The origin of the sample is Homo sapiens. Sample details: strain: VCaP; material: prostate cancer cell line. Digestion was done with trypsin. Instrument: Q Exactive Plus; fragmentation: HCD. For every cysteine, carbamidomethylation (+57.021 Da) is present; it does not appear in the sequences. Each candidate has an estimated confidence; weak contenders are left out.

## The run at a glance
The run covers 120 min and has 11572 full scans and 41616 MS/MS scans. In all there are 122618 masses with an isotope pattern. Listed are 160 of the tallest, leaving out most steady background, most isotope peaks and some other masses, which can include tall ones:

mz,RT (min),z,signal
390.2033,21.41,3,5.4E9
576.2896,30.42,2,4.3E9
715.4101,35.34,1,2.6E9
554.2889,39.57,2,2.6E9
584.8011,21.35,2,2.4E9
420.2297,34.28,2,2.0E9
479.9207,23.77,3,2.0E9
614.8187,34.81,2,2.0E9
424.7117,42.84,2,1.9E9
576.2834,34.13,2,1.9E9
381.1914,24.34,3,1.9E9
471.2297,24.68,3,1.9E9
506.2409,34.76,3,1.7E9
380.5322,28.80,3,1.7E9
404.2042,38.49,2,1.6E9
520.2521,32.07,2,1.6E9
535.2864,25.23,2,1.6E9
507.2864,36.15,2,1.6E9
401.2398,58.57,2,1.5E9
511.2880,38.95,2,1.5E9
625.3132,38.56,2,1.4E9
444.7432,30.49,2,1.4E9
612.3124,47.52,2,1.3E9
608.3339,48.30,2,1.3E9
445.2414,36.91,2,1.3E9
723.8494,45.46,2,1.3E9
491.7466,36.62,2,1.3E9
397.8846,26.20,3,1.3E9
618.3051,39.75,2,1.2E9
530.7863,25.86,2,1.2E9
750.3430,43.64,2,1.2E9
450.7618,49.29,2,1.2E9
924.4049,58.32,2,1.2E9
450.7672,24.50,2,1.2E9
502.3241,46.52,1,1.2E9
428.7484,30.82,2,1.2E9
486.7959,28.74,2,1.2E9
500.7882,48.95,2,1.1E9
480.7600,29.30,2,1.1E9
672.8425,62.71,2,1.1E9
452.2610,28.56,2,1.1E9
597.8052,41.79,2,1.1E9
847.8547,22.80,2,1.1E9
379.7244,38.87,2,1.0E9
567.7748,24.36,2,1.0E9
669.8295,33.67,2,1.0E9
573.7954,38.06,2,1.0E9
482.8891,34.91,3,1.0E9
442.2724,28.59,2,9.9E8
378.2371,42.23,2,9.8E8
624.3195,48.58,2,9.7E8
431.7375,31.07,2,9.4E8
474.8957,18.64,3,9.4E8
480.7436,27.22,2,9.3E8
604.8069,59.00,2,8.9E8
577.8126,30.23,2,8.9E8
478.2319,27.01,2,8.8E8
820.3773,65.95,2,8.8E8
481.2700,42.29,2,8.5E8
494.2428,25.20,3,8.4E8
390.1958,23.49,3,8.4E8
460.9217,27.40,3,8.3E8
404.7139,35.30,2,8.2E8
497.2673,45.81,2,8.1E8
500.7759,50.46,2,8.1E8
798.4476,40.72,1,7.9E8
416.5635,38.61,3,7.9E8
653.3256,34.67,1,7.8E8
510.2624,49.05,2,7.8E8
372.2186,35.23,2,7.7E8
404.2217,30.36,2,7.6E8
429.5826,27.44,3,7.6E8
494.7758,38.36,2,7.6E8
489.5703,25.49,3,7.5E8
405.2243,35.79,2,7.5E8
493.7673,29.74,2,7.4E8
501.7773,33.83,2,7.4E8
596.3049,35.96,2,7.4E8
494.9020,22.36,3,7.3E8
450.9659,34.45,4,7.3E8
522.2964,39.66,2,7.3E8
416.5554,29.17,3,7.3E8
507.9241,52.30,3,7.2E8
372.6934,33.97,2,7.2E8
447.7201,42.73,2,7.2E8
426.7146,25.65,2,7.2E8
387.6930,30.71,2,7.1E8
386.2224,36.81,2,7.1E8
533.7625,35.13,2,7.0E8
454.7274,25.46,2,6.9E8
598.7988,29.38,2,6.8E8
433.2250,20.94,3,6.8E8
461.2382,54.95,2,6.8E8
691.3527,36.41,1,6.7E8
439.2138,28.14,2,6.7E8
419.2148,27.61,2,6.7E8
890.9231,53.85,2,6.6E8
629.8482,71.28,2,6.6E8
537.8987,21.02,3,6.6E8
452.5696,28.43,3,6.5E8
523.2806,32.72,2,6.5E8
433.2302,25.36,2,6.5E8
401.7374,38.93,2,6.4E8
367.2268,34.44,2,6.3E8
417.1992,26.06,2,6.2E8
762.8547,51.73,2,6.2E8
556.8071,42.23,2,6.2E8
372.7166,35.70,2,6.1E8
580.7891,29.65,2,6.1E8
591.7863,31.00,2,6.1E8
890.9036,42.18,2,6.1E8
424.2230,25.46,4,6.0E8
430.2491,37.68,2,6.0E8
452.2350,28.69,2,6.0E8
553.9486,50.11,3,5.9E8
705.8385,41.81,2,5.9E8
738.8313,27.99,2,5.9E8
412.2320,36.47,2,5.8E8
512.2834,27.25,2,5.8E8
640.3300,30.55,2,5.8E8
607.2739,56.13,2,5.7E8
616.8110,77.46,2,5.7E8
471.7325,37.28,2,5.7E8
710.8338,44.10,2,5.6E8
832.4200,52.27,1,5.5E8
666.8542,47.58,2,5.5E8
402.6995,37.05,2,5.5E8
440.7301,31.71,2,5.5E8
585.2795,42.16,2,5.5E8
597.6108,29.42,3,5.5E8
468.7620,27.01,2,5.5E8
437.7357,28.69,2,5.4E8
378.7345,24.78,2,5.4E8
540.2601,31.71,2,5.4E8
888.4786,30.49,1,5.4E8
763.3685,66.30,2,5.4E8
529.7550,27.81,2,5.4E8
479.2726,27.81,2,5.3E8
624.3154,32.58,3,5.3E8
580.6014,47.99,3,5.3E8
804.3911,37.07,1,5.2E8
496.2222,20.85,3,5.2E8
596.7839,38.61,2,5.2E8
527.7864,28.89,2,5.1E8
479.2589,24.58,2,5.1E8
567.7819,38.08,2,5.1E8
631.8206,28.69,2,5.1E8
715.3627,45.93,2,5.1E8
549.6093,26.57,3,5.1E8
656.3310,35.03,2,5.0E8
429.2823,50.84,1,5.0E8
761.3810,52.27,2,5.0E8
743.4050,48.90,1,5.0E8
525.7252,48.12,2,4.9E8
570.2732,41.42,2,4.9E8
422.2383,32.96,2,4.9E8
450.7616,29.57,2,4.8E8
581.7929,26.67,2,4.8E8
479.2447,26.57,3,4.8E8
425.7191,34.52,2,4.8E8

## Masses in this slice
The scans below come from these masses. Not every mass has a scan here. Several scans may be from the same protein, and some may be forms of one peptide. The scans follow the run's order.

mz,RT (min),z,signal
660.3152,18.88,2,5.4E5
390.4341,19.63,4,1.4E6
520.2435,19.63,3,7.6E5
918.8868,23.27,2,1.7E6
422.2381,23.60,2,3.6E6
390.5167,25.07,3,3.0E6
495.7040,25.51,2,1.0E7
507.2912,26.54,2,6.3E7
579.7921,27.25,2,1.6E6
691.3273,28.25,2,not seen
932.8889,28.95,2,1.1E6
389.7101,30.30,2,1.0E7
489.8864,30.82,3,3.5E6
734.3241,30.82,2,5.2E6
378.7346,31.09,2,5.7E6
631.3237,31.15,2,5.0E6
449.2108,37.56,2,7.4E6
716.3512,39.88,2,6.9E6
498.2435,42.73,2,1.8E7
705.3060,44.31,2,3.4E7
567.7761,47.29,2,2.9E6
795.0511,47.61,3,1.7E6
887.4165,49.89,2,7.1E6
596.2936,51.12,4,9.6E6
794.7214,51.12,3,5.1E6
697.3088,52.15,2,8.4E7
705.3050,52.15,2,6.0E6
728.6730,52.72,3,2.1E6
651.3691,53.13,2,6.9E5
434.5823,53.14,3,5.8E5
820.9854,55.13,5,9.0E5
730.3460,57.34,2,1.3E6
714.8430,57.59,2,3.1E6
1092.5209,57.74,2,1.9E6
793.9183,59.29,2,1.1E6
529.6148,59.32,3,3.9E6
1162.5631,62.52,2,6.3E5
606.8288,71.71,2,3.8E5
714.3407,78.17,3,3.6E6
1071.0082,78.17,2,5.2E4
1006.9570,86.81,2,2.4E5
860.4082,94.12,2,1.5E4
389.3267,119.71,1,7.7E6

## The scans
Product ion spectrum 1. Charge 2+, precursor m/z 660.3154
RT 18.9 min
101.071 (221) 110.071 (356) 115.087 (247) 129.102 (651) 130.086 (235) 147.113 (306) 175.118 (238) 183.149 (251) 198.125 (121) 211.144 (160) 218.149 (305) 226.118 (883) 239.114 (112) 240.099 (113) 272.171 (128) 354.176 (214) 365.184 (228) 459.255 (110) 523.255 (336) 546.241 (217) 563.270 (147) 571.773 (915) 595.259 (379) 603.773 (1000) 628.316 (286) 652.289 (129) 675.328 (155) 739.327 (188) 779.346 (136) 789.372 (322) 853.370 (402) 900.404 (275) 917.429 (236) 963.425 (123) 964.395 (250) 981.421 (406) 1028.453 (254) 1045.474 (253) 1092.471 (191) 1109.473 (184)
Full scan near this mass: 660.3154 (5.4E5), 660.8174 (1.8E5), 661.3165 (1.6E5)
Assignment: IPQQNSESAM(+15.99)AK, probability 0.99
Protein: Polyadenylate-binding protein-interacting protein 1 (PAIP1, Q9H074)
Annotated peaks: 147.113 y1, 218.149 y2, 365.184 y3, 523.255 y5, 652.289 y6, 739.327 y7, 853.370 y8, 981.421 y9, 1109.473 y10, 603.773 y11++, 211.144 b2, 129.102 y1-H2O, 130.086 y1-NH3, 459.255 y5-CH4SO, 675.328 y7-CH4SO, 789.372 y8-CH4SO, 917.429 y9-CH4SO, 963.425 y9-H2O, 964.395 y9-NH3, 1092.471 y10-NH3, 546.241 y10-H2O++, 571.773 y11-CH4SO++, 595.259 y11-NH3++, 183.149 a2, 628.316 prec-CH4SO++, 198.125 internal PQ-CO, 226.118 internal PQ, 354.176 internal PQQ, 101.071 imm Q

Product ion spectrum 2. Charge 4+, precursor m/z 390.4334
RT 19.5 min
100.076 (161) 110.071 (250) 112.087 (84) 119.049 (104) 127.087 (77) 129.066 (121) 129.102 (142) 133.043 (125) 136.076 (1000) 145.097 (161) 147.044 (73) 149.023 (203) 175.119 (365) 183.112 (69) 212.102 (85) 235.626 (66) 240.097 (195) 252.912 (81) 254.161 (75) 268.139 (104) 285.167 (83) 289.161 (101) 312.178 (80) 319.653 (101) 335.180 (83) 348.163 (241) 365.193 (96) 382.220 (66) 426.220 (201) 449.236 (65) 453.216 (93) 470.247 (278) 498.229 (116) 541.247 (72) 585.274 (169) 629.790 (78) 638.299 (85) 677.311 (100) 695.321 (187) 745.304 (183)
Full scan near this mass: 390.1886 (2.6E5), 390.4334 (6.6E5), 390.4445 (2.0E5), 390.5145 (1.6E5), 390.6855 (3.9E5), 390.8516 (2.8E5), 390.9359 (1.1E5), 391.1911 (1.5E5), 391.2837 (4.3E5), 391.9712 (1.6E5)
Assignment: ATQRPPYCDGTHR, probability 0.99
Protein: CDGSH iron-sulfur domain-containing protein 3, mitochondrial (CISD3, P0C7P0)
Annotated peaks: 175.119 y1, 312.178 y2, 470.247 y4, 235.626 y4++, 585.274 y5, 745.304 y6, 629.790 y10++, 453.216 y4-NH3, 145.097 a2, 254.161 internal RP, 285.167 internal QR, 382.220 internal QRP, 110.071 imm H, 112.087 imm R-NH3, 133.043 imm C(cam), 136.076 imm Y

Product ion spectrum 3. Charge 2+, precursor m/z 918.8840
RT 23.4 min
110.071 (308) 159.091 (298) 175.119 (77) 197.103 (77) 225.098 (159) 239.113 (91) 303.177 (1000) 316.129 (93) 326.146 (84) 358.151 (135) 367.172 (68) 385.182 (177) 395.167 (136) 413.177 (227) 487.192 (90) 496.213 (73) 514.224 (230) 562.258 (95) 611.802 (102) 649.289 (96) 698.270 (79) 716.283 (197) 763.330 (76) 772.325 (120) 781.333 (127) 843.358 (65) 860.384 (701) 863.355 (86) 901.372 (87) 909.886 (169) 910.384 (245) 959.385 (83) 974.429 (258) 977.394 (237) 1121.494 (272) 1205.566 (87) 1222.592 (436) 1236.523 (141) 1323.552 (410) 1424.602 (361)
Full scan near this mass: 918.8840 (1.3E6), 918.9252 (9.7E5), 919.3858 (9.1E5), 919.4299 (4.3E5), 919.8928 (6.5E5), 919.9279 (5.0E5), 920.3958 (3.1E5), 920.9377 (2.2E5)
Assignment: STSHTSDFNPNSGSDQR, probability 0.90
Protein: Ataxin-2 (ATXN2, Q99700)
Annotated peaks: 175.119 y1, 303.177 y2, 562.258 y5, 649.289 y6, 763.330 y7, 860.384 y8, 974.429 y9, 1121.494 y10, 1236.523 y11, 1323.552 y12, 1424.602 y13, 781.333 y14++, 413.177 b4, 514.224 b5, 716.283 b7, 863.355 b8, 977.394 b9, 843.358 y8-NH3, 772.325 y14-H2O++, 395.167 b4-H2O, 496.213 b5-H2O, 698.270 b7-H2O, 959.385 b9-H2O, 385.182 a4, 909.886 prec-H2O++, 910.384 prec-NH3++, 197.103 internal SH-CO, 225.098 internal SH, 239.113 internal HT, 326.146 internal TSH, 110.071 imm H

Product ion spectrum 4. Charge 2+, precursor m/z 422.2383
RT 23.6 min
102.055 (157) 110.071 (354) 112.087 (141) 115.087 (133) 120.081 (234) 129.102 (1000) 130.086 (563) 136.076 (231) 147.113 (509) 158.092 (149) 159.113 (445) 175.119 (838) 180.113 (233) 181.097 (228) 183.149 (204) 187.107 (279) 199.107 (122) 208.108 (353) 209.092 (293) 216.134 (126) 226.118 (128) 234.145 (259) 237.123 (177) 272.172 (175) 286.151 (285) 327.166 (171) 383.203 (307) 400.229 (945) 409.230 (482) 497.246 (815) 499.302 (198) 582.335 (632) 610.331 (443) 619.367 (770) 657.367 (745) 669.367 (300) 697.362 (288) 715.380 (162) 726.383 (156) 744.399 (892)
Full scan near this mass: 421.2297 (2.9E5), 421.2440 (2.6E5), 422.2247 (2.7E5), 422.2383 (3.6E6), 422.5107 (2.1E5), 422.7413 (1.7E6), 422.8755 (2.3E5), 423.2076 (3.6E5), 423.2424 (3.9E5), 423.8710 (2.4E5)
Assignment: VSGTVPGAR, probability 0.99
Protein: Kelch domain-containing protein 3 (KLHDC3, Q9BQ90)
Annotated peaks: 175.119 y1, 400.229 y4, 499.302 y5, 657.367 y7, 744.399 y8, 187.107 b2, 158.092 y1-NH3, 286.151 y3-NH3, 383.203 y4-NH3, 582.335 y6-H2O, 726.383 y8-H2O, 226.118 b3-H2O, 327.166 b4-H2O, 159.113 a2, 216.134 a3, 112.087 imm R-NH3

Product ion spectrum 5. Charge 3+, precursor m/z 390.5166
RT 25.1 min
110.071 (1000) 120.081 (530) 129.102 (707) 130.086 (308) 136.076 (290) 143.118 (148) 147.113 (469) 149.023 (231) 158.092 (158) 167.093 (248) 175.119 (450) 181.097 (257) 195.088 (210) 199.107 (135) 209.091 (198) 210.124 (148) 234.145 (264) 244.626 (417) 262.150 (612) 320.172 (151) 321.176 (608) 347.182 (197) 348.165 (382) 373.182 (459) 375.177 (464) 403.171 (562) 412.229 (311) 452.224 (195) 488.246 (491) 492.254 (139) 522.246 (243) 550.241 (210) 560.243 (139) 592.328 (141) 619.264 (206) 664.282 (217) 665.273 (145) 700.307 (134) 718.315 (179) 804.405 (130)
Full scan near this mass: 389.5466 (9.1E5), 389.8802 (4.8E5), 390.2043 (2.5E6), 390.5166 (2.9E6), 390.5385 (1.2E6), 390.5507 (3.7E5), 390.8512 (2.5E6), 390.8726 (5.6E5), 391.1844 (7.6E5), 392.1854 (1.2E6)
Assignment: EPGHFNPESR, probability 0.90
Protein: Leucine-rich repeat flightless-interacting protein 1 (LRRFIP1, Q32MZ4)
Annotated peaks: 175.119 y1, 262.150 y2, 488.246 y4, 244.626 y4++, 158.092 y1-NH3, 373.182 y3-H2O, 209.091 b2-H2O, 403.171 b4-H2O, 550.241 b5-H2O, 664.282 b6-H2O, 199.107 a2, 167.093 internal GH-CO, 195.088 internal GH, 110.071 imm H, 120.081 imm F

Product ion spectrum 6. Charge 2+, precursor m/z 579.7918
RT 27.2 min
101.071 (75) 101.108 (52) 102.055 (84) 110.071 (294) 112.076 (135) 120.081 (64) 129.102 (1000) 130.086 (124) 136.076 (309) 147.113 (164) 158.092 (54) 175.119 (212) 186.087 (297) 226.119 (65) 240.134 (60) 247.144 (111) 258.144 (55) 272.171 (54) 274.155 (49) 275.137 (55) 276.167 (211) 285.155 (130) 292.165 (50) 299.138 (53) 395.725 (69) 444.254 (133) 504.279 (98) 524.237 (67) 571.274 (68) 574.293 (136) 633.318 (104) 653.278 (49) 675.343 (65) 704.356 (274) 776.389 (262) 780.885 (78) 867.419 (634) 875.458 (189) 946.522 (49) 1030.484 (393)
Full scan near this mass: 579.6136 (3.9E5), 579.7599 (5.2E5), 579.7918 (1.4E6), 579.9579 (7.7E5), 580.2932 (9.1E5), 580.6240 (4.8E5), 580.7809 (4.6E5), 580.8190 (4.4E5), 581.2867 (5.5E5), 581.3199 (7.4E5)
Assignment: KYYAEVETR, probability 0.99
Protein: Exocyst complex component 2 (EXOC2, Q96KP1)
Annotated peaks: 175.119 y1, 276.167 y2, 504.279 y4, 633.318 y5, 704.356 y6, 867.419 y7, 1030.484 y8, 292.165 b2, 158.092 y1-NH3, 274.155 b2-H2O, 275.137 b2-NH3, 101.108 a1, 571.274 prec-NH3++, 102.055 imm E, 136.076 imm Y

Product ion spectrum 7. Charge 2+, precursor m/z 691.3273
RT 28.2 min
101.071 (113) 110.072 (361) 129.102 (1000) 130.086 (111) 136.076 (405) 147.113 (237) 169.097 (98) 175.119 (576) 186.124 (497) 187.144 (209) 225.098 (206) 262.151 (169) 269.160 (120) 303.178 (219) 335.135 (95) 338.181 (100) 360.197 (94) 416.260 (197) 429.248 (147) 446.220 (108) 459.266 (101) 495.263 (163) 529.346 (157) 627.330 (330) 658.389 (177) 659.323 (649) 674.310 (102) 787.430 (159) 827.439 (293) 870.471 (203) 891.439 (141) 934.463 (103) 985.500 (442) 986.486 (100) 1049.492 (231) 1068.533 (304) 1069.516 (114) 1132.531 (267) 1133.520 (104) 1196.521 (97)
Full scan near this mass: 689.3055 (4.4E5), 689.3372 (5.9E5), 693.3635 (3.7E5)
Assignment: GKM(+15.99)DM(+15.99)EEIIQR, probability 0.99
Protein: Polyadenylate-binding protein-interacting protein 1 (PAIP1, Q9H074)
Annotated peaks: 175.119 y1, 303.178 y2, 416.260 y3, 529.346 y4, 658.389 y5, 787.430 y6, 934.463 y7, 1049.492 y8, 1196.521 y9, 186.124 b2, 870.471 y7-CH4SO, 985.500 y8-CH4SO, 1132.531 y9-CH4SO, 169.097 b2-NH3, 269.160 b3-CH4SO, 659.323 prec-CH4SO++, 101.071 imm Q

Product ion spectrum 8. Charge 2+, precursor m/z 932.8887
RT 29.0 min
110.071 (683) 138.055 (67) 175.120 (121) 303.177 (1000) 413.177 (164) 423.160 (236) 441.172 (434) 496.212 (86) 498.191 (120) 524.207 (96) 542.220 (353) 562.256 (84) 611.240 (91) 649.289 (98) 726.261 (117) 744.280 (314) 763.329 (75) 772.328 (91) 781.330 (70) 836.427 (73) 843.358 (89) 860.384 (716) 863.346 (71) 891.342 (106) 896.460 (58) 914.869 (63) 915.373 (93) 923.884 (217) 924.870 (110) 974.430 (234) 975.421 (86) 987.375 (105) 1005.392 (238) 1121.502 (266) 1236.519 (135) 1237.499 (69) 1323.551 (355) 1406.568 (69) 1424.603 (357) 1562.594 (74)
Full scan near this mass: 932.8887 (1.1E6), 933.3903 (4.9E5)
Relative to scan 3, this peptide measures about 28.01 Da heavier. Recurring here: that scan's y7, y8, y9, y10, y11, y12, y13 and y14++. Shifted by that mass: that scan's b5 to 542.220, b7 to 744.280, b9 to 1005.392.
Assignment: (+27.99)-STSHTSDFNPNSGSDQR, probability 0.85 or none of these, probability 0.15
Protein: Ataxin-2 (ATXN2, Q99700)
Annotated peaks: 175.120 y1, 303.177 y2, 562.256 y5, 649.289 y6, 763.329 y7, 860.384 y8, 974.430 y9, 1121.502 y10, 1236.519 y11, 1323.551 y12, 1424.603 y13, 781.330 y14++, 441.172 b4, 542.220 b5, 744.280 b7, 891.342 b8, 1005.392 b9, 1562.594 b15, 843.358 y8-NH3, 772.328 y14-H2O++, 423.160 b4-H2O, 524.207 b5-H2O, 611.240 b6-H2O, 726.261 b7-H2O, 987.375 b9-H2O, 413.177 a4, 863.346 a8, 923.884 prec-H2O++, 110.071 imm H

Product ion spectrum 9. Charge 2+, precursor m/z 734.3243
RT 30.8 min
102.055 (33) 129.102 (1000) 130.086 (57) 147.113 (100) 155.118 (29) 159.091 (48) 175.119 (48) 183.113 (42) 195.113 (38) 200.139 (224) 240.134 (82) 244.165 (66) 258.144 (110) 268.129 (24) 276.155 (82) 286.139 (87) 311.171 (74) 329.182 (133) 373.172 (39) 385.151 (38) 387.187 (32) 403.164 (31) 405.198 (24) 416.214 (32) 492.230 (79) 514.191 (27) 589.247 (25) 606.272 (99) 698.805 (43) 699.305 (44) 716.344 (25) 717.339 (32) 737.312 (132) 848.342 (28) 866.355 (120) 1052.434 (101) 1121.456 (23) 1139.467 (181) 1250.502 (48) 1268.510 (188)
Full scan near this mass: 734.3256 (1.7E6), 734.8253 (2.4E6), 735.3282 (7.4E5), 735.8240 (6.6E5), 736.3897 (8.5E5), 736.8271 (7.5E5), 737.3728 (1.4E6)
Assignment: AKESWEMNSEEK, probability 0.99
Protein: Peptidyl-prolyl cis-trans isomerase FKBP4 (FKBP4, Q02790)
Annotated peaks: 147.113 y1, 276.155 y2, 405.198 y3, 492.230 y4, 606.272 y5, 737.312 y6, 866.355 y7, 1052.434 y8, 1139.467 y9, 1268.510 y10, 698.805 y11++, 200.139 b2, 329.182 b3, 416.214 b4, 129.102 y1-H2O, 130.086 y1-NH3, 258.144 y2-H2O, 387.187 y3-H2O, 589.247 y5-NH3, 848.342 y7-H2O, 1121.456 y9-H2O, 1250.502 y10-H2O, 183.113 b2-NH3, 311.171 b3-H2O, 385.151 internal ESW-H2O, 403.164 internal ESW, 102.055 imm E, 159.091 imm W, 699.305 y11++ isotope

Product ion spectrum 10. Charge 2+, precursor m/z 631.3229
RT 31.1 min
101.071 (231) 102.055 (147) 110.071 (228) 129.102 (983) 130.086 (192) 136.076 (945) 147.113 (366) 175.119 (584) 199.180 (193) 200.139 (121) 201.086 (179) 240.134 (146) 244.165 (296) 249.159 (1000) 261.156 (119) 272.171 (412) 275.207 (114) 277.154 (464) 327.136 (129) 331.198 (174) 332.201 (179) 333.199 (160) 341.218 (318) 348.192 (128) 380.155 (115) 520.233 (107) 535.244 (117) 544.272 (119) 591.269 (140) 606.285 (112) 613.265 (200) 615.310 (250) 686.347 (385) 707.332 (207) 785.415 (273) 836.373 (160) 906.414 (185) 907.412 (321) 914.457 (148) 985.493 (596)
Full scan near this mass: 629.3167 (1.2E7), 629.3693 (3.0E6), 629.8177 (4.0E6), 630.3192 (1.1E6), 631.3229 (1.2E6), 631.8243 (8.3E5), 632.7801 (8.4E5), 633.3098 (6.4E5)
Assignment: YLAEVAAGD(-18.01)DKK, probability 0.45 or YLAEVAAGDD(-18.01)KK, probability 0.45
Positional isomers that this scan does not fully resolve.
Protein: 14-3-3 protein zeta/delta (YWHAZ, P63104)
Annotated peaks under the best match: 147.113 y1, 275.207 y2, 544.272 y5, 615.310 y6, 686.347 y7, 785.415 y8, 914.457 y9, 985.493 y10, 277.154 b2, 348.192 b3, 129.102 y1-H2O, 130.086 y1-NH3, 249.159 a2, 201.086 internal AE, 102.055 imm E, 136.076 imm Y

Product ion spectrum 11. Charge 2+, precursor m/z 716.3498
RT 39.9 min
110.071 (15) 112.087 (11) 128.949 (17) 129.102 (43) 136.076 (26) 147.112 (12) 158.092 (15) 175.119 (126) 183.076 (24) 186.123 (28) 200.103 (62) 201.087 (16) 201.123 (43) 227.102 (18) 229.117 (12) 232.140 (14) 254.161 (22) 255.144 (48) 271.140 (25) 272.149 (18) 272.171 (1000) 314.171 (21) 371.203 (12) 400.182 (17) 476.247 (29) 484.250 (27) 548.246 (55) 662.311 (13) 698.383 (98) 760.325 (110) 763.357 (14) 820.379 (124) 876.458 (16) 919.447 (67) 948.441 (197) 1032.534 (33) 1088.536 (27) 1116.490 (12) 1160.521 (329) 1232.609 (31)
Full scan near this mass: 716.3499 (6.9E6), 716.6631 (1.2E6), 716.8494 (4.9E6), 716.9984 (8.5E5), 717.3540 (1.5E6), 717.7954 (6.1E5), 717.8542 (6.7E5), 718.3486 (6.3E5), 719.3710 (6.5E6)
Assignment: LTADFREDPDPR, probability 0.90
Protein: Aspartate aminotransferase, cytoplasmic (GOT1, P17174)
Annotated peaks: 175.119 y1, 272.171 y2, 484.250 y4, 948.441 b8, 1160.521 b10, 158.092 y1-NH3, 254.161 y2-H2O, 255.144 y2-NH3, 548.246 internal DFRE, 112.087 imm R-NH3

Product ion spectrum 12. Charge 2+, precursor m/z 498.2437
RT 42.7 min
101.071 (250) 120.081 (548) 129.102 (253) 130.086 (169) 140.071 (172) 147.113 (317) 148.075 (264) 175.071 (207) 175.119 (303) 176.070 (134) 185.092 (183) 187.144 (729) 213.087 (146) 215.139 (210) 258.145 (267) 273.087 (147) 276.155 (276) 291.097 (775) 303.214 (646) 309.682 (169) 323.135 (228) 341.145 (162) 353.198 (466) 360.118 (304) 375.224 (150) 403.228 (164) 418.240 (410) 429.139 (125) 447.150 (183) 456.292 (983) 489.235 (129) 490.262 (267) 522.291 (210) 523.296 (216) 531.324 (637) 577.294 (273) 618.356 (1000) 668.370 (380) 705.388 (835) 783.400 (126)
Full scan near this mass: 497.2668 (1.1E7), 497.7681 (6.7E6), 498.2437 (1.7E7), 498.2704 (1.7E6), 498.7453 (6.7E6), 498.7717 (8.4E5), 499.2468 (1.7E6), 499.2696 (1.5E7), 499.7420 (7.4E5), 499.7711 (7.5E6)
Assignment: (+27.99)-FDSSLDRK, probability 0.90
Protein: Peptidyl-prolyl cis-trans isomerase FKBP4 (FKBP4, Q02790)
Annotated peaks: 147.113 y1, 303.214 y2, 418.240 y3, 531.324 y4, 618.356 y5, 309.682 y5++, 705.388 y6, 353.198 y6++, 176.070 b1, 291.097 b2, 129.102 y1-H2O, 130.086 y1-NH3, 273.087 b2-H2O, 360.118 b3-H2O, 447.150 b4-H2O, 148.075 a1, 489.235 prec-H2O++, 175.071 internal SS, 120.081 imm F

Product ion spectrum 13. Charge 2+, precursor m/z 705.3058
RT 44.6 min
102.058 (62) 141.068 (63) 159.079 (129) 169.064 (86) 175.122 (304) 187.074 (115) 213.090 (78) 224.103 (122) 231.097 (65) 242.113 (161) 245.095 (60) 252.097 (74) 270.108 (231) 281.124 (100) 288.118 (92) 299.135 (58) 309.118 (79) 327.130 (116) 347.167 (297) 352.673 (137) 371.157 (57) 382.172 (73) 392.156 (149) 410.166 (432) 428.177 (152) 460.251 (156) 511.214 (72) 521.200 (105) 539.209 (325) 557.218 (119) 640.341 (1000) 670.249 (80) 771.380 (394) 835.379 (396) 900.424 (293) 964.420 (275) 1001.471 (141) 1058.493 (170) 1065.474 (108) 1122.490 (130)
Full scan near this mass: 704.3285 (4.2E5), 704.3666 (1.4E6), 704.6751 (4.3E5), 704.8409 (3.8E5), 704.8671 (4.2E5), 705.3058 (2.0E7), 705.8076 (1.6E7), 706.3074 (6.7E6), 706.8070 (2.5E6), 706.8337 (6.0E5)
Assignment: EGTGTEMPM(+15.99)IGDR, probability 0.90 or EGTGTEM(+15.99)PMIGDR, probability 0.05
Positional isomers that this scan does not fully resolve.
Protein: Peptidyl-prolyl cis-trans isomerase FKBP4 (FKBP4, Q02790)
Annotated peaks under the best match: 347.167 y3, 460.251 y4, 352.673 y6++, 835.379 y7, 964.420 y8, 1065.474 y9, 1122.490 y10, 288.118 b3, 640.341 y6-CH4SO, 771.380 y7-CH4SO, 900.424 y8-CH4SO, 1001.471 y9-CH4SO, 1058.493 y10-CH4SO, 270.108 b3-H2O, 327.130 b4-H2O, 428.177 b5-H2O, 557.218 b6-H2O, 231.097 internal TE, 245.095 internal PM(+15.99)

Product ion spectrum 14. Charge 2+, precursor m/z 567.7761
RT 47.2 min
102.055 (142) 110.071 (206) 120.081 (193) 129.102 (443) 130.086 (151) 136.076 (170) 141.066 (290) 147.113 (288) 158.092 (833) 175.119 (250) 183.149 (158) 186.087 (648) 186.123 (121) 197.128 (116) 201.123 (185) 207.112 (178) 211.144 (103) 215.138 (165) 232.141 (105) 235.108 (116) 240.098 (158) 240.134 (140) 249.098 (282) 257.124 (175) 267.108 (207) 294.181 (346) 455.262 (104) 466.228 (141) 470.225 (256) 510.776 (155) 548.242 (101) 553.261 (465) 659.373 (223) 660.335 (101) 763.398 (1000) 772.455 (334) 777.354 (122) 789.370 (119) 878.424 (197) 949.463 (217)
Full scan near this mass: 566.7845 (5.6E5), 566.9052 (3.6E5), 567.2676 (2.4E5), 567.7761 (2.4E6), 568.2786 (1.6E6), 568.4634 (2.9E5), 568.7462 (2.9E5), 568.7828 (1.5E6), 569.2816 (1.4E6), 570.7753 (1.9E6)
Assignment: NAADPISGDFK, probability 0.99
Protein: Proliferation marker protein Ki-67 (MKI67, P46013)
Annotated peaks: 147.113 y1, 294.181 y2, 466.228 y4, 553.261 y5, 763.398 y7, 878.424 y8, 949.463 y9, 186.087 b2, 257.124 b3, 129.102 y1-H2O, 130.086 y1-NH3, 240.098 b3-NH3, 158.092 a2, 183.149 internal PI-CO, 201.123 internal IS, 211.144 internal PI, 470.225 internal PISGD, 120.081 imm F

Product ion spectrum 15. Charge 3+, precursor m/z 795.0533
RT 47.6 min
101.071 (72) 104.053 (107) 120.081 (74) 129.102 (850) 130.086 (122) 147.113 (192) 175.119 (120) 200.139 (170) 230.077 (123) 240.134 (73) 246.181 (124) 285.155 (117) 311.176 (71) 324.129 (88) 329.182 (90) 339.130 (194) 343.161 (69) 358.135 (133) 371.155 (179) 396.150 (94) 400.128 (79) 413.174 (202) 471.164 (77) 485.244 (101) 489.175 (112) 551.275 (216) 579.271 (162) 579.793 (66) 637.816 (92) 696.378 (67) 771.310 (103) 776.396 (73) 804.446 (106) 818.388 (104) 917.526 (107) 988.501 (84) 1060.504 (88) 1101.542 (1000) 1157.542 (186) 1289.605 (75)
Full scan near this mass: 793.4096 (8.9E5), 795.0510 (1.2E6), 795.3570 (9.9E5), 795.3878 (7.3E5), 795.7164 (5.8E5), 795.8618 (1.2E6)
Assignment: AKESWEM(+15.99)NSEEKLEQSTIVK via the M+1 peak, probability 0.70 or AKESWEM(+15.99)N(+0.98)SEEKLEQSTIVK, probability 0.15 or none of these, probability 0.15
Deamidation and a 13C precursor both add about 1 Da.
Protein: Peptidyl-prolyl cis-trans isomerase FKBP4 (FKBP4, Q02790)
Annotated peaks under the best match: 147.113 y1, 246.181 y2, 804.446 y7, 917.526 y8, 200.139 b2, 329.182 b3, 129.102 y1-H2O, 130.086 y1-NH3, 101.071 imm Q, 104.053 imm M

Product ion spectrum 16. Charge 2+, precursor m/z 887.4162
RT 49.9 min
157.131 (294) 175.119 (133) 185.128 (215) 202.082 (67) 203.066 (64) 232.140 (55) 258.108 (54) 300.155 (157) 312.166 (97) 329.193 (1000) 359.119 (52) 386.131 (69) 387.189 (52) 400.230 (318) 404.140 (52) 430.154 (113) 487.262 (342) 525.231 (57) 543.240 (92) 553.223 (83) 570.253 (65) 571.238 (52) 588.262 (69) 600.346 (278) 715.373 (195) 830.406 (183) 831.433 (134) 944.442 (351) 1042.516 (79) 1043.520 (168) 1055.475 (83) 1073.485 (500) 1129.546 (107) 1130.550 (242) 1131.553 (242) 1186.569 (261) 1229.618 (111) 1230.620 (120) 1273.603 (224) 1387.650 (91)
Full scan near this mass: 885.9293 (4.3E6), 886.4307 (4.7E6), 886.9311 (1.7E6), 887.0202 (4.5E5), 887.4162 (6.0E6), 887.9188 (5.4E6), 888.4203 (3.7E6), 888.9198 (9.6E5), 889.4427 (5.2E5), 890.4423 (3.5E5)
Assignment: ALDSNSLENDDLSAPGR, probability 0.99
Protein: Leucine-rich repeat flightless-interacting protein 1 (LRRFIP1, Q32MZ4)
Annotated peaks: 175.119 y1, 232.140 y2, 329.193 y3, 400.230 y4, 487.262 y5, 600.346 y6, 715.373 y7, 830.406 y8, 1073.485 y10, 1186.569 y11, 1273.603 y12, 1387.650 y13, 185.128 b2, 300.155 b3, 387.189 b4, 588.262 b6, 312.166 y3-NH3, 1055.475 y10-H2O, 570.253 b6-H2O, 571.238 b6-NH3, 157.131 a2, 202.082 internal SN, 203.066 internal DS, 404.140 internal DSNS
Likely co-fragmented peptide: DGGEALVSPDGTVTEAPR/2 at m/z 885.93, with 359.119 b4, 430.154 b5, 543.240 b6, 1042.516 y10, 1129.546 y11

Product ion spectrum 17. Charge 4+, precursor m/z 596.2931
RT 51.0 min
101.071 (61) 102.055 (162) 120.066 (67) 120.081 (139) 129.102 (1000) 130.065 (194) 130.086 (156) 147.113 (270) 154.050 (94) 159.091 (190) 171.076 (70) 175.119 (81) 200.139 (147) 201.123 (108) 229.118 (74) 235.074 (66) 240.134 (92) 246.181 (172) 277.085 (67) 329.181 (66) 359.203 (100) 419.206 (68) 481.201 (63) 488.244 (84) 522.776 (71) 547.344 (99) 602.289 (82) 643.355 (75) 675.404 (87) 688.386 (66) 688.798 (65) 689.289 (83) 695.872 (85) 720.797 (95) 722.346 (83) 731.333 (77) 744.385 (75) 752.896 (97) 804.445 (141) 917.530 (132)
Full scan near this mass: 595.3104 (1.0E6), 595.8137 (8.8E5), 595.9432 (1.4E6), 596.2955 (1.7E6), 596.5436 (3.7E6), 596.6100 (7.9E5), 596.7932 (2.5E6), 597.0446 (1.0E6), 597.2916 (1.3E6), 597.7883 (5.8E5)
Against scan 9, this peptide measures about 914.51 Da heavier. Shared peaks include scan 9's b2, b3 and y1.
Assignment: AKESWEM(+15.99)NSEEKLEQSTIVK, probability 0.99
Protein: Peptidyl-prolyl cis-trans isomerase FKBP4 (FKBP4, Q02790)
Annotated peaks: 147.113 y1, 246.181 y2, 547.344 y5, 675.404 y6, 804.445 y7, 917.530 y8, 695.872 y12++, 752.896 y13++, 200.139 b2, 329.181 b3, 602.289 b5, 731.333 b6, 129.102 y1-H2O, 130.086 y1-NH3, 643.355 y11-H2O++, 744.385 y13-NH3++, 101.071 imm Q, 102.055 imm E, 159.091 imm W

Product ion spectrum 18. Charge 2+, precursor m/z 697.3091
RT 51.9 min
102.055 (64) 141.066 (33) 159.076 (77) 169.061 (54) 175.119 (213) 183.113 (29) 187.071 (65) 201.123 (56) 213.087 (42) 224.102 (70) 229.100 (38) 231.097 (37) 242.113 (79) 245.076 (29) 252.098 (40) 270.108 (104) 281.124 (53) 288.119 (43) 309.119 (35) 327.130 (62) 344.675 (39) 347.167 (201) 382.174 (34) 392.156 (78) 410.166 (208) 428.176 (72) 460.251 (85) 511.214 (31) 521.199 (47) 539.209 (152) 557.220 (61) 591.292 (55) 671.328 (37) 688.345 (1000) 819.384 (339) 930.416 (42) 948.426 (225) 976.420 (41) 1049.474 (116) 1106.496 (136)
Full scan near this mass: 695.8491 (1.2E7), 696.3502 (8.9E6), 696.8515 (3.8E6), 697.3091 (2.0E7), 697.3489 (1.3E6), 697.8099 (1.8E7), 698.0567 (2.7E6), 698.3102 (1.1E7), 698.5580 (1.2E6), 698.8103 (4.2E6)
Relative to scan 13, this peptide measures about 15.99 Da lighter. Shared peaks include that scan's b3, y3 and y4. Shifted by that mass, divided by the ion's charge: that scan's y6++ to 344.675, y7 to 819.384, y8 to 948.426, y9 to 1049.474, y10 to 1106.496.
Assignment: EGTGTEMPMIGDR, probability 0.99
Protein: Peptidyl-prolyl cis-trans isomerase FKBP4 (FKBP4, Q02790)
Annotated peaks: 175.119 y1, 347.167 y3, 460.251 y4, 591.292 y5, 688.345 y6, 344.675 y6++, 819.384 y7, 948.426 y8, 1049.474 y9, 1106.496 y10, 187.071 b2, 288.119 b3, 930.416 y8-H2O, 169.061 b2-H2O, 270.108 b3-H2O, 327.130 b4-H2O, 428.176 b5-H2O, 557.220 b6-H2O, 102.055 a1, 159.076 a2, 213.087 internal TE-H2O, 229.100 internal MP, 231.097 internal TE

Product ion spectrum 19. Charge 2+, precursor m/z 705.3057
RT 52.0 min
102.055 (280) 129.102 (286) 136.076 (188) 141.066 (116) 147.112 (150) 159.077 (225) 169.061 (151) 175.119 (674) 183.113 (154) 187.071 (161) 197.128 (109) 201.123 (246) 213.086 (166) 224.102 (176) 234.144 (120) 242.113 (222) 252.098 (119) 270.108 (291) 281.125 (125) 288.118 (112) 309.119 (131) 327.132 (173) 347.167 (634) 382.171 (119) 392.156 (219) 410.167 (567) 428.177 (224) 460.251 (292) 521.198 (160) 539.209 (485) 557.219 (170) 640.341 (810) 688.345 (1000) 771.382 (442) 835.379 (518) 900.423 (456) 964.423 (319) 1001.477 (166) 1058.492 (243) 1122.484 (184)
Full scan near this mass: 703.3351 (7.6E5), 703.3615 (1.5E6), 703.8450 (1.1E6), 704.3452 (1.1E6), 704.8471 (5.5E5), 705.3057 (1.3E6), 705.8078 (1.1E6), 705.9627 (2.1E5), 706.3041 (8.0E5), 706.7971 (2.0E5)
The same precursor as scan 13, but 7 min later. A modification may sit on another residue here, which would move the fragments between the two sites. Shared peaks include that scan's b3, y3, y4, y7, y8 and y10.
Assignment: EGTGTEM(+15.99)PMIGDR, probability 0.99
Protein: Peptidyl-prolyl cis-trans isomerase FKBP4 (FKBP4, Q02790)
Annotated peaks: 175.119 y1, 347.167 y3, 460.251 y4, 688.345 y6, 835.379 y7, 964.423 y8, 1122.484 y10, 187.071 b2, 288.118 b3, 771.382 y7-CH4SO, 900.423 y8-CH4SO, 1001.477 y9-CH4SO, 1058.492 y10-CH4SO, 169.061 b2-H2O, 270.108 b3-H2O, 327.132 b4-H2O, 428.177 b5-H2O, 557.219 b6-H2O, 102.055 a1, 159.077 a2

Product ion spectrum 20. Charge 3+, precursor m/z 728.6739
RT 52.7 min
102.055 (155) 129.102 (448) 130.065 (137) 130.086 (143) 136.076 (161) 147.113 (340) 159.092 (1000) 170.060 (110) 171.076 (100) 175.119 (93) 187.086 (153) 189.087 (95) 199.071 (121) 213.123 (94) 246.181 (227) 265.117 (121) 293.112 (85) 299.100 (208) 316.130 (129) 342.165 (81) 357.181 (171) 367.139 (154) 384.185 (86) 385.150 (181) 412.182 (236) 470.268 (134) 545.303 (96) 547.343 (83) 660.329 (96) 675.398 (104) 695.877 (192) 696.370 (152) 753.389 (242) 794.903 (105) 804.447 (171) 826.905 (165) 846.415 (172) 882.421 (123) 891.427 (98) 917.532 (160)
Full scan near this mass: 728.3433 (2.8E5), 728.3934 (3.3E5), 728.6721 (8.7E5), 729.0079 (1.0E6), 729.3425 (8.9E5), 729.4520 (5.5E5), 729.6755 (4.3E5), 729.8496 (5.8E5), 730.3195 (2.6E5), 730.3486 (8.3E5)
Against scan 17, the neutral mass is about 198.14 Da lighter. Shared peaks include that scan's y1, y2, y5, y6, y7, y8 and y12++.
Assignment: ESWEM(+15.99)N(+0.98)SEEKLEQSTIVK, probability 0.95
Protein: Peptidyl-prolyl cis-trans isomerase FKBP4 (FKBP4, Q02790)
Annotated peaks: 147.113 y1, 246.181 y2, 547.343 y5, 675.398 y6, 804.447 y7, 917.532 y8, 695.877 y12++, 753.389 y13++, 826.905 y14++, 891.427 y15++, 129.102 y1-H2O, 130.086 y1-NH3, 794.903 y14-CH4SO++, 882.421 y15-H2O++, 199.071 b2-H2O, 385.150 b3-H2O, 102.055 a1, 189.087 a2, 316.130 internal WE, 159.092 imm W

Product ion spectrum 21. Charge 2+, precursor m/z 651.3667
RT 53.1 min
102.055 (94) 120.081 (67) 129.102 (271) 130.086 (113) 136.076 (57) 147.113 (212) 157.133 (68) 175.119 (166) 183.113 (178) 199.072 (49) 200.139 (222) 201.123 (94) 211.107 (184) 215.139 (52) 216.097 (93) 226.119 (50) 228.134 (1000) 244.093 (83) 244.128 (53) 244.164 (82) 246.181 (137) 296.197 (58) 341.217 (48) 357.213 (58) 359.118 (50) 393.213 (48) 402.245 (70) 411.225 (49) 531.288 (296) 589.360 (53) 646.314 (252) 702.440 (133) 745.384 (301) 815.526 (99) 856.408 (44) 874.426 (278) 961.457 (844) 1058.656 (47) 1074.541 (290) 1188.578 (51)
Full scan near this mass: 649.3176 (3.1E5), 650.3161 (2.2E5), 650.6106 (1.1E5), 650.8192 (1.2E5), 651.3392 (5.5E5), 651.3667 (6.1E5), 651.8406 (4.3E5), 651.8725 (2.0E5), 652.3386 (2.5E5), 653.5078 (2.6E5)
Assignment: NEDKILTIEVK, probability 0.99
Protein: DnaJ homolog subfamily B member 1 (DNAJB1, P25685)
Annotated peaks: 147.113 y1, 246.181 y2, 589.360 y5, 702.440 y6, 815.526 y7, 1058.656 y9, 244.093 b2, 359.118 b3, 129.102 y1-H2O, 130.086 y1-NH3, 357.213 y3-H2O, 216.097 a2, 102.055 imm E
Likely co-fragmented peptide: LNISEVDEQVR/2 at m/z 651.34, with 175.119 y1, 228.134 b2, 341.217 b3, 402.245 y3, 531.288 y4, 646.314 y5, 745.384 y6, 874.426 y7, 961.457 y8, 1074.541 y9, 1188.578 y10

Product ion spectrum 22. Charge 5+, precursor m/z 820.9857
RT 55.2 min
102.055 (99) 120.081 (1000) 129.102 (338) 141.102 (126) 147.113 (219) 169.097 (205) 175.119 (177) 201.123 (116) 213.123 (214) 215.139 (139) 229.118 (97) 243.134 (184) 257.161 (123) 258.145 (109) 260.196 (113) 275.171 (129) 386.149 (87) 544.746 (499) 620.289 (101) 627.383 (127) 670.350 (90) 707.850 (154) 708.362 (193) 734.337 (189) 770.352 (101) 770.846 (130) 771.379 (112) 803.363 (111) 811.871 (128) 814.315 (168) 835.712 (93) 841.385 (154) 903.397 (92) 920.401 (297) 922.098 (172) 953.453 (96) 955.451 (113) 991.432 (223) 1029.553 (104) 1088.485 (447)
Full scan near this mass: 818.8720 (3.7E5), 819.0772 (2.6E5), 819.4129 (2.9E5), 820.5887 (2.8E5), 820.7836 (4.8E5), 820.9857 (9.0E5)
Assignment: EILHNTEKEQHTEDTVKDCVDIEVFPAGENTEDQK via the M+3 peak, probability 0.85 or none of these, probability 0.15
Protein: Leucine-rich repeat flightless-interacting protein 1 (LRRFIP1, Q32MZ4)
Annotated peaks: 147.113 y1, 275.171 y2, 620.289 y5, 734.337 y6, 920.401 y8, 991.432 y9, 1088.485 y10, 544.746 y10++, 243.134 b2, 708.362 b6, 841.385 b21+++, 922.098 b23+++, 129.102 y1-H2O, 257.161 y2-H2O, 258.145 y2-NH3, 102.055 a1, 215.139 a2, 141.102 internal PA-CO, 169.097 internal PA, 201.123 internal TV, 229.118 internal DI, 120.081 imm F

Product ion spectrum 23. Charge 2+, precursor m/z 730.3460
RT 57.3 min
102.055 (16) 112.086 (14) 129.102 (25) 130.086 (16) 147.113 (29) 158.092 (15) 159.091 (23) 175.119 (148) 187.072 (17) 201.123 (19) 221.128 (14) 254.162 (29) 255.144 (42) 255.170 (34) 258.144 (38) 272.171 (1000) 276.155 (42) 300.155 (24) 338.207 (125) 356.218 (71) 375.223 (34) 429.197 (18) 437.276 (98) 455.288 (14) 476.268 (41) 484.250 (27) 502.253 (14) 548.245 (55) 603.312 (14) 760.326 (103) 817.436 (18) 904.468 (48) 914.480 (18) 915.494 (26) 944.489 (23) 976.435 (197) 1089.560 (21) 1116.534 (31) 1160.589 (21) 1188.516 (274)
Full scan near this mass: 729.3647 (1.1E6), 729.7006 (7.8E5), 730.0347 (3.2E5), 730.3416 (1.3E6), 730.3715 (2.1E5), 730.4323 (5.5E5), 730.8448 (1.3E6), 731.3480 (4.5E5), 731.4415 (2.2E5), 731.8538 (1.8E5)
Assignment: (+27.99)-LTADFREDPDPR, probability 0.35 or none of these, probability 0.65
Protein: Aspartate aminotransferase, cytoplasmic (GOT1, P17174), if the peptide is right
Annotated peaks: 175.119 y1, 272.171 y2, 484.250 y4, 429.197 b4, 976.435 b8, 1188.516 b10, 158.092 y1-NH3, 254.162 y2-H2O, 255.144 y2-NH3, 187.072 internal AD, 548.245 internal DFRE, 102.055 imm E, 112.086 imm R-NH3

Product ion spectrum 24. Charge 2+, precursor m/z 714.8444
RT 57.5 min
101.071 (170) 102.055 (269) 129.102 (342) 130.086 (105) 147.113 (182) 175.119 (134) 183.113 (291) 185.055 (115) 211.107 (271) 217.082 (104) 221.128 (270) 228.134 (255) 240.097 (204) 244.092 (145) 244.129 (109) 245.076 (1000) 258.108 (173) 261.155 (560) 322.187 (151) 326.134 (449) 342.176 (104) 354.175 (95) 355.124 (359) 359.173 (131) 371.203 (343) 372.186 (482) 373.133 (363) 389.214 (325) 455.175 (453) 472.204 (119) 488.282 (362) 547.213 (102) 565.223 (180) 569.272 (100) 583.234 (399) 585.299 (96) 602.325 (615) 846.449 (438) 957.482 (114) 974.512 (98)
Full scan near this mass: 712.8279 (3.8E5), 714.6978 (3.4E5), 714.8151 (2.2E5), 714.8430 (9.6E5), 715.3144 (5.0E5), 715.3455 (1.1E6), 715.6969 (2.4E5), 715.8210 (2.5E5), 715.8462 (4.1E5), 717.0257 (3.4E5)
Assignment: EVD(-18.01)EQMLNVQNK, probability 0.45 or EVDE(-18.01)QMLNVQNK, probability 0.25 or E(-18.01)VDEQMLNVQNK, probability 0.15
Positional isomers that this scan does not fully resolve.
Protein: Tubulin beta-4B chain (TUBB4B, P68371) (or a close relative)
Annotated peaks under the best match: 147.113 y1, 261.155 y2, 389.214 y3, 488.282 y4, 602.325 y5, 846.449 y7, 974.512 y8, 326.134 b3, 455.175 b4, 583.234 b5, 129.102 y1-H2O, 130.086 y1-NH3, 244.129 y2-NH3, 371.203 y3-H2O, 372.186 y3-NH3, 585.299 y5-NH3, 957.482 y8-NH3, 211.107 b2-H2O, 565.223 b5-H2O, 102.055 a1, 228.134 internal LN, 240.097 internal EQ-H2O, 258.108 internal EQ, 342.176 internal NVQ, 355.124 internal D(-18.01)EQ, 359.173 internal MLN, 101.071 imm Q

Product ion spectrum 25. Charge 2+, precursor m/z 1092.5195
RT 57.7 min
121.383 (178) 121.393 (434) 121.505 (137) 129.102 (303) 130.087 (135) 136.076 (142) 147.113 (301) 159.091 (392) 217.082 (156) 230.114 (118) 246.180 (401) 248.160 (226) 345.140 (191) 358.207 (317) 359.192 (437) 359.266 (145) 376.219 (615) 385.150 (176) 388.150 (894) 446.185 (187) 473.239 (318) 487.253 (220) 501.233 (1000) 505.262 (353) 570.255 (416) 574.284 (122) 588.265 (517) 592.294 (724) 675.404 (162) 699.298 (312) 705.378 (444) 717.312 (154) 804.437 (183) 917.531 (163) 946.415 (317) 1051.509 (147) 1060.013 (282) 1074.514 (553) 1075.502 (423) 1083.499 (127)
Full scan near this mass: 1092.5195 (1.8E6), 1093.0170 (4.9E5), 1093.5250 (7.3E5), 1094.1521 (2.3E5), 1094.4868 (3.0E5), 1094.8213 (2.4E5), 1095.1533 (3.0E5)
Assignment: ESWEM(+15.99)NSEEKLEQSTIVK via the M+1 peak, probability 0.90
Protein: Peptidyl-prolyl cis-trans isomerase FKBP4 (FKBP4, Q02790)
Annotated peaks: 147.113 y1, 246.180 y2, 359.266 y3, 675.404 y6, 917.531 y8, 217.082 b2, 129.102 y1-H2O, 130.087 y1-NH3, 385.150 b3-H2O, 1060.013 prec-CH4SO++, 1083.499 prec-NH3++, 159.091 imm W

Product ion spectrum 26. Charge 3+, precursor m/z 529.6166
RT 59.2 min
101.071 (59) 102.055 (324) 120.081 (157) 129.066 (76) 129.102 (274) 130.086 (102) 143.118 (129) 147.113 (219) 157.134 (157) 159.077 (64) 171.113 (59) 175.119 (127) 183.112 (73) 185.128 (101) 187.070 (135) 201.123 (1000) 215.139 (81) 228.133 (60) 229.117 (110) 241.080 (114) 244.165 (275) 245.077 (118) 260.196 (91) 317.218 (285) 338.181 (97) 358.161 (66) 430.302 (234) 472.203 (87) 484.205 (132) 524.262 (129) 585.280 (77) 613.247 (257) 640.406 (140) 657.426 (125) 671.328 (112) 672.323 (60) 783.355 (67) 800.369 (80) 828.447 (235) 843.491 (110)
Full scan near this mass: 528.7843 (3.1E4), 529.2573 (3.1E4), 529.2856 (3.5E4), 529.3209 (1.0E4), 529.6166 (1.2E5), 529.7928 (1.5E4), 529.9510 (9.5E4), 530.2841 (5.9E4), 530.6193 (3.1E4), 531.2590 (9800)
Assignment: EEKDELGEQVLGLK, probability 0.90
Protein: E3 ubiquitin-protein ligase BRE1B (RNF40, O75150)
Annotated peaks: 147.113 y1, 260.196 y2, 317.218 y3, 430.302 y4, 657.426 y6, 843.491 y8, 129.102 y1-H2O, 130.086 y1-NH3, 640.406 y6-NH3, 241.080 b2-H2O, 484.205 b4-H2O, 613.247 b5-H2O, 783.355 b7-H2O, 102.055 a1, 358.161 internal DEL, 101.071 imm Q

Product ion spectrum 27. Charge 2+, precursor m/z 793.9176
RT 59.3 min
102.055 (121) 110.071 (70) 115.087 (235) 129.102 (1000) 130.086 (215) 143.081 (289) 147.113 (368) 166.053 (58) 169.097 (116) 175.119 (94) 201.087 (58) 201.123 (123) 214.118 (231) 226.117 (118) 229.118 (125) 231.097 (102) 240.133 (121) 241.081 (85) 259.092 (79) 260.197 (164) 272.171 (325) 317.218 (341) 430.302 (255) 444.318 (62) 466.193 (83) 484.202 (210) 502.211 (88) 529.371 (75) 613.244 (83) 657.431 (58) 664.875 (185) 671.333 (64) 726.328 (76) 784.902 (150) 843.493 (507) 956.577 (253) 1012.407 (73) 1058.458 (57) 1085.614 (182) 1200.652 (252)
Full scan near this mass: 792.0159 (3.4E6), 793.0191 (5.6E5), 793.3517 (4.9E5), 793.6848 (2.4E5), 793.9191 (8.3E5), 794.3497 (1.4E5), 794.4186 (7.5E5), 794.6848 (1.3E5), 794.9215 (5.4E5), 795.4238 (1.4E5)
Same neutral mass as scan 26, in a different charge state and at about the same time. Recurring here: scan 26's y1, y2, y3, y4, y6 and y8.
Assignment: EEKDELGEQVLGLK, probability 0.99
Protein: E3 ubiquitin-protein ligase BRE1B (RNF40, O75150)
Annotated peaks: 147.113 y1, 260.197 y2, 317.218 y3, 430.302 y4, 529.371 y5, 657.431 y6, 843.493 y8, 956.577 y9, 1085.614 y10, 1200.652 y11, 664.875 y12++, 259.092 b2, 502.211 b4, 1058.458 b9, 129.102 y1-H2O, 130.086 y1-NH3, 241.081 b2-H2O, 484.202 b4-H2O, 613.244 b5-H2O, 726.328 b6-H2O, 102.055 a1, 231.097 a2

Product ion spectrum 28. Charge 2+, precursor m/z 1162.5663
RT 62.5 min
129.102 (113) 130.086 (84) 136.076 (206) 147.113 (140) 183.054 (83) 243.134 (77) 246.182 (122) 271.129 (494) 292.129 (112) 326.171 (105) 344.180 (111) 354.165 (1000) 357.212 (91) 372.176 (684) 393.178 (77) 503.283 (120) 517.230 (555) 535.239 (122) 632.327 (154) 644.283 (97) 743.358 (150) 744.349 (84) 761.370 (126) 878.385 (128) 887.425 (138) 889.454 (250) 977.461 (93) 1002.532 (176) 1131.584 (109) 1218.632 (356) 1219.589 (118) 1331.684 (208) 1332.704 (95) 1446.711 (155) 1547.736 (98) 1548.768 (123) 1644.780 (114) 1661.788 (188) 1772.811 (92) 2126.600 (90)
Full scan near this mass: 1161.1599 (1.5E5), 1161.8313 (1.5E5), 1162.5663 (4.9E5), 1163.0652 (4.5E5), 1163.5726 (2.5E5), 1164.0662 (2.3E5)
Assignment: (+27.99)-ELTYQNTDLSEIKEEEQVK, probability 0.90
Protein: Leucine-rich repeat flightless-interacting protein 1 (LRRFIP1, Q32MZ4)
Annotated peaks: 147.113 y1, 246.182 y2, 503.283 y4, 632.327 y5, 761.370 y6, 889.454 y7, 1002.532 y8, 1131.584 y9, 1218.632 y10, 1331.684 y11, 1446.711 y12, 271.129 b2, 372.176 b3, 535.239 b4, 878.385 b7, 129.102 y1-H2O, 130.086 y1-NH3, 357.212 y3-NH3, 743.358 y6-H2O, 744.349 y6-NH3, 1644.780 y14-NH3, 354.165 b3-H2O, 517.230 b4-H2O, 243.134 a2, 344.180 a3, 292.129 internal YQ, 393.178 internal TYQ, 136.076 imm Y

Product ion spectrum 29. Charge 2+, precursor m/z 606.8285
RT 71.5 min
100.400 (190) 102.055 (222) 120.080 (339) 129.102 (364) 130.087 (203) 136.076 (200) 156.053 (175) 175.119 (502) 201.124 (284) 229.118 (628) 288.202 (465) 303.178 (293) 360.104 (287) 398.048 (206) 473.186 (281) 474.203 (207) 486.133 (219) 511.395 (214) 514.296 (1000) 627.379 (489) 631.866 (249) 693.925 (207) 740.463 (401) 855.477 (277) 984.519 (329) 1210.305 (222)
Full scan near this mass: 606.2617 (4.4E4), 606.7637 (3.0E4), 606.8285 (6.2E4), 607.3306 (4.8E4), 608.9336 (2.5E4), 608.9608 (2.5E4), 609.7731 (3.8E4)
Assignment: LDEDIIPELR, probability 0.99
Protein: Zinc finger MYM-type protein 1 (ZMYM1, Q5SVZ6)
Annotated peaks: 175.119 y1, 288.202 y2, 514.296 y4, 627.379 y5, 740.463 y6, 229.118 b2, 473.186 b4, 201.124 a2, 360.104 internal DED, 102.055 imm E

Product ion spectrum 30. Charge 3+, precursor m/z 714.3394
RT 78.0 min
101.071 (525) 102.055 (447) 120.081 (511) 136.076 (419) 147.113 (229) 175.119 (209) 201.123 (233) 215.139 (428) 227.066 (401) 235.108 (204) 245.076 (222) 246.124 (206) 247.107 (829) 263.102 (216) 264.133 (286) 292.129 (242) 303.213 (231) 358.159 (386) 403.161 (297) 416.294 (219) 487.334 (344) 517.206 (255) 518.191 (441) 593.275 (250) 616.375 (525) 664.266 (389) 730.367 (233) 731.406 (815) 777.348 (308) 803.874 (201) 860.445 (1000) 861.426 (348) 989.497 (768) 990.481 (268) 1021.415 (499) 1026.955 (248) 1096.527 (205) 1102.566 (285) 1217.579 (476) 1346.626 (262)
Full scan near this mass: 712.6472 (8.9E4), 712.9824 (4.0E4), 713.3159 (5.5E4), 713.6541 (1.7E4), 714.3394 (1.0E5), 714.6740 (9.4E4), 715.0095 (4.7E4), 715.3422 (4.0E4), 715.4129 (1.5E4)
Assignment: QYQDFLEDLEEDEAIRK, probability 0.99
Protein: 60S ribosomal export protein NMD3 (NMD3, Q96D46)
Annotated peaks: 147.113 y1, 303.213 y2, 416.294 y3, 487.334 y4, 616.375 y5, 731.406 y6, 860.445 y7, 989.497 y8, 1102.566 y9, 1217.579 y10, 1346.626 y11, 730.367 y12++, 861.426 y14++, 292.129 b2, 403.161 b3-NH3, 517.206 b4-H2O, 518.191 b4-NH3, 664.266 b5-H2O, 777.348 b6-H2O, 1021.415 b8-H2O, 101.071 a1, 264.133 a2, 227.066 internal ED-H2O, 235.108 internal DF-CO, 245.076 internal ED, 263.102 internal DF, 358.159 internal LED, 102.055 imm E, 120.081 imm F, 136.076 imm Y

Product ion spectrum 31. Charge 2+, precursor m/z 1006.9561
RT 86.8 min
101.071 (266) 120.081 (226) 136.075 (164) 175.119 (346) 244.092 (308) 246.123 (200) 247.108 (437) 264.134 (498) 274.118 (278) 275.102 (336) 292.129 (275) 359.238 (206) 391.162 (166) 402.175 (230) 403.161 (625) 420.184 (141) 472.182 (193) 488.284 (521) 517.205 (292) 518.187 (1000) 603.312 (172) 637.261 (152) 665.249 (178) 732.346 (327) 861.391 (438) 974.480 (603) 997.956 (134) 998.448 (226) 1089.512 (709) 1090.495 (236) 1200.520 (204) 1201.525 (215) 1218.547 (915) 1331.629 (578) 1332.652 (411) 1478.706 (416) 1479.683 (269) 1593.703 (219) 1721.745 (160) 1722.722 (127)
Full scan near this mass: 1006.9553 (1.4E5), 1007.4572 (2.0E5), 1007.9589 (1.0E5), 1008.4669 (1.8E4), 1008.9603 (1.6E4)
Relative to scan 30, the neutral mass is about 128.10 Da lighter. Recurring here: scan 30's b2. Moved by the same mass: that scan's y2 to 175.119 (y1 here), y4 to 359.238 (y3 here), y5 to 488.284 (y4 here), y6 to 603.312 (y5 here), y7 to 732.346 (y6 here).
Assignment: QYQDFLEDLEEDEAIR, probability 0.99
Protein: 60S ribosomal export protein NMD3 (NMD3, Q96D46)
Annotated peaks: 175.119 y1, 359.238 y3, 488.284 y4, 603.312 y5, 732.346 y6, 861.391 y7, 974.480 y8, 1089.512 y9, 1218.547 y10, 1331.629 y11, 1478.706 y12, 1593.703 y13, 292.129 b2, 420.184 b3, 1200.520 y10-H2O, 1201.525 y10-NH3, 274.118 b2-H2O, 275.102 b2-NH3, 402.175 b3-H2O, 403.161 b3-NH3, 517.205 b4-H2O, 518.187 b4-NH3, 665.249 b5-NH3, 101.071 a1, 264.134 a2, 997.956 prec-H2O++, 998.448 prec-NH3++, 244.092 internal QD, 391.162 internal QDF, 120.081 imm F, 136.075 imm Y

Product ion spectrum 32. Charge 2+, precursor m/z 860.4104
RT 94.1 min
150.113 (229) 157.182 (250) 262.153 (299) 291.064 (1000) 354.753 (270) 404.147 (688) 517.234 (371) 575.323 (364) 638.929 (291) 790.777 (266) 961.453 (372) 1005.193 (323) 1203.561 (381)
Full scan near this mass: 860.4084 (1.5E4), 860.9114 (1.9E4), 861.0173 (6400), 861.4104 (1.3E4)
Assignment: (+27.99)-DM(+15.99)LLELEEQLAESR, probability 0.40 or none of these, probability 0.60
Protein: Leucine-rich repeat flightless-interacting protein 1 (LRRFIP1, Q32MZ4), if the peptide is right
Annotated peaks: 262.153 y2, 575.323 y5, 961.453 y8, 1203.561 y10, 291.064 b2, 404.147 b3, 517.234 b4

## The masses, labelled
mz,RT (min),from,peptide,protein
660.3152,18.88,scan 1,IPQQNSESAM(+15.99)AK,PAIP1
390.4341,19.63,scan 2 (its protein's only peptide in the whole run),ATQRPPYCDGTHR,CISD3 (rests on one peptide)
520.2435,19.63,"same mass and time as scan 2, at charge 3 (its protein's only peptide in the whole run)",ATQRPPYCDGTHR,CISD3 (rests on one peptide)
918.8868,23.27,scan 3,STSHTSDFNPNSGSDQR,ATXN2
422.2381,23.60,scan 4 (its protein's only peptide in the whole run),VSGTVPGAR,KLHDC3 (rests on one peptide)
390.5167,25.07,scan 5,EPGHFNPESR,LRRFIP1
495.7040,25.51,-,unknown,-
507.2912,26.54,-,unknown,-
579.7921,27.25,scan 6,KYYAEVETR,EXOC2
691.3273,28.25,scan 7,GKM(+15.99)DM(+15.99)EEIIQR,PAIP1
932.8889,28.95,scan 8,(+27.99)-STSHTSDFNPNSGSDQR,ATXN2
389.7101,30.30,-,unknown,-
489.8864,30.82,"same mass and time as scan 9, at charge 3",AKESWEMNSEEK,FKBP4
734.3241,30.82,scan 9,AKESWEMNSEEK,FKBP4
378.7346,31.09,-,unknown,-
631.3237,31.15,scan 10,YLAEVAAGD(-18.01)DKK (site uncertain),YWHAZ
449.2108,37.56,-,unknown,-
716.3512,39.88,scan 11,LTADFREDPDPR,GOT1
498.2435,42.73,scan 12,(+27.99)-FDSSLDRK,FKBP4
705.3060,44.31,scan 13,EGTGTEMPM(+15.99)IGDR (site uncertain),FKBP4
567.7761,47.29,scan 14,NAADPISGDFK,MKI67
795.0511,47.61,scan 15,AKESWEM(+15.99)NSEEKLEQSTIVK via the M+1 peak (uncertain),FKBP4
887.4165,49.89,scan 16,ALDSNSLENDDLSAPGR,LRRFIP1
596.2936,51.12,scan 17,AKESWEM(+15.99)NSEEKLEQSTIVK,FKBP4
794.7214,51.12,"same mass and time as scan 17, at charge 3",AKESWEM(+15.99)NSEEKLEQSTIVK,FKBP4
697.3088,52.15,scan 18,EGTGTEMPMIGDR,FKBP4
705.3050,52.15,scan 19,EGTGTEM(+15.99)PMIGDR,FKBP4
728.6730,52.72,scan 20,ESWEM(+15.99)N(+0.98)SEEKLEQSTIVK,FKBP4
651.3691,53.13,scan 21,NEDKILTIEVK,DNAJB1
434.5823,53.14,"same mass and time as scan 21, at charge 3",NEDKILTIEVK,DNAJB1
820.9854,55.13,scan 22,EILHNTEKEQHTEDTVKDCVDIEVFPAGENTEDQK via the M+3 peak,LRRFIP1
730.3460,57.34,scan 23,(+27.99)-LTADFREDPDPR (only a guess),"GOT1, if the peptide is right"
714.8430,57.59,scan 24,EVD(-18.01)EQMLNVQNK (site uncertain),TUBB4B (or a close relative)
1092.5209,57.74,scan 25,ESWEM(+15.99)NSEEKLEQSTIVK via the M+1 peak,FKBP4
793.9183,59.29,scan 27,EEKDELGEQVLGLK,RNF40
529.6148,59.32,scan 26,EEKDELGEQVLGLK,RNF40
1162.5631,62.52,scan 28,(+27.99)-ELTYQNTDLSEIKEEEQVK,LRRFIP1
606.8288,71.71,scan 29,LDEDIIPELR,ZMYM1
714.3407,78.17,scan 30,QYQDFLEDLEEDEAIRK,NMD3
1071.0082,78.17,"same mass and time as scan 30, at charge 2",QYQDFLEDLEEDEAIRK,NMD3
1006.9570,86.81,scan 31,QYQDFLEDLEEDEAIR,NMD3
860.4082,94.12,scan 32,(+27.99)-DM(+15.99)LLELEEQLAESR (only a guess),"LRRFIP1, if the peptide is right"
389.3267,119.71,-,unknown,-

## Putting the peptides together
- Scans 1 and 7: 2 peptides of Polyadenylate-binding protein-interacting protein 1 (PAIP1, Q9H074). These scans cover residues 104-115 and 338-348 of its 479 residues.
- Scans 5, 16, 22 and 28: 4 peptides of Leucine-rich repeat flightless-interacting protein 1 (LRRFIP1, Q32MZ4). These scans cover residues 316-350, 594-612 and 763-789 of its 808 residues. Scan 32 may belong here too.
- Scans 9, 12, 13, 15, 17, 18, 19, 20 and 25: 5 peptides of Peptidyl-prolyl cis-trans isomerase FKBP4 (FKBP4, Q02790). These scans cover residues 40-52, 67-74 and 255-274 of its 459 residues.
- Scans 30 and 31: 2 peptides of 60S ribosomal export protein NMD3 (NMD3, Q96D46). These scans cover residues 438-454 of its 503 residues.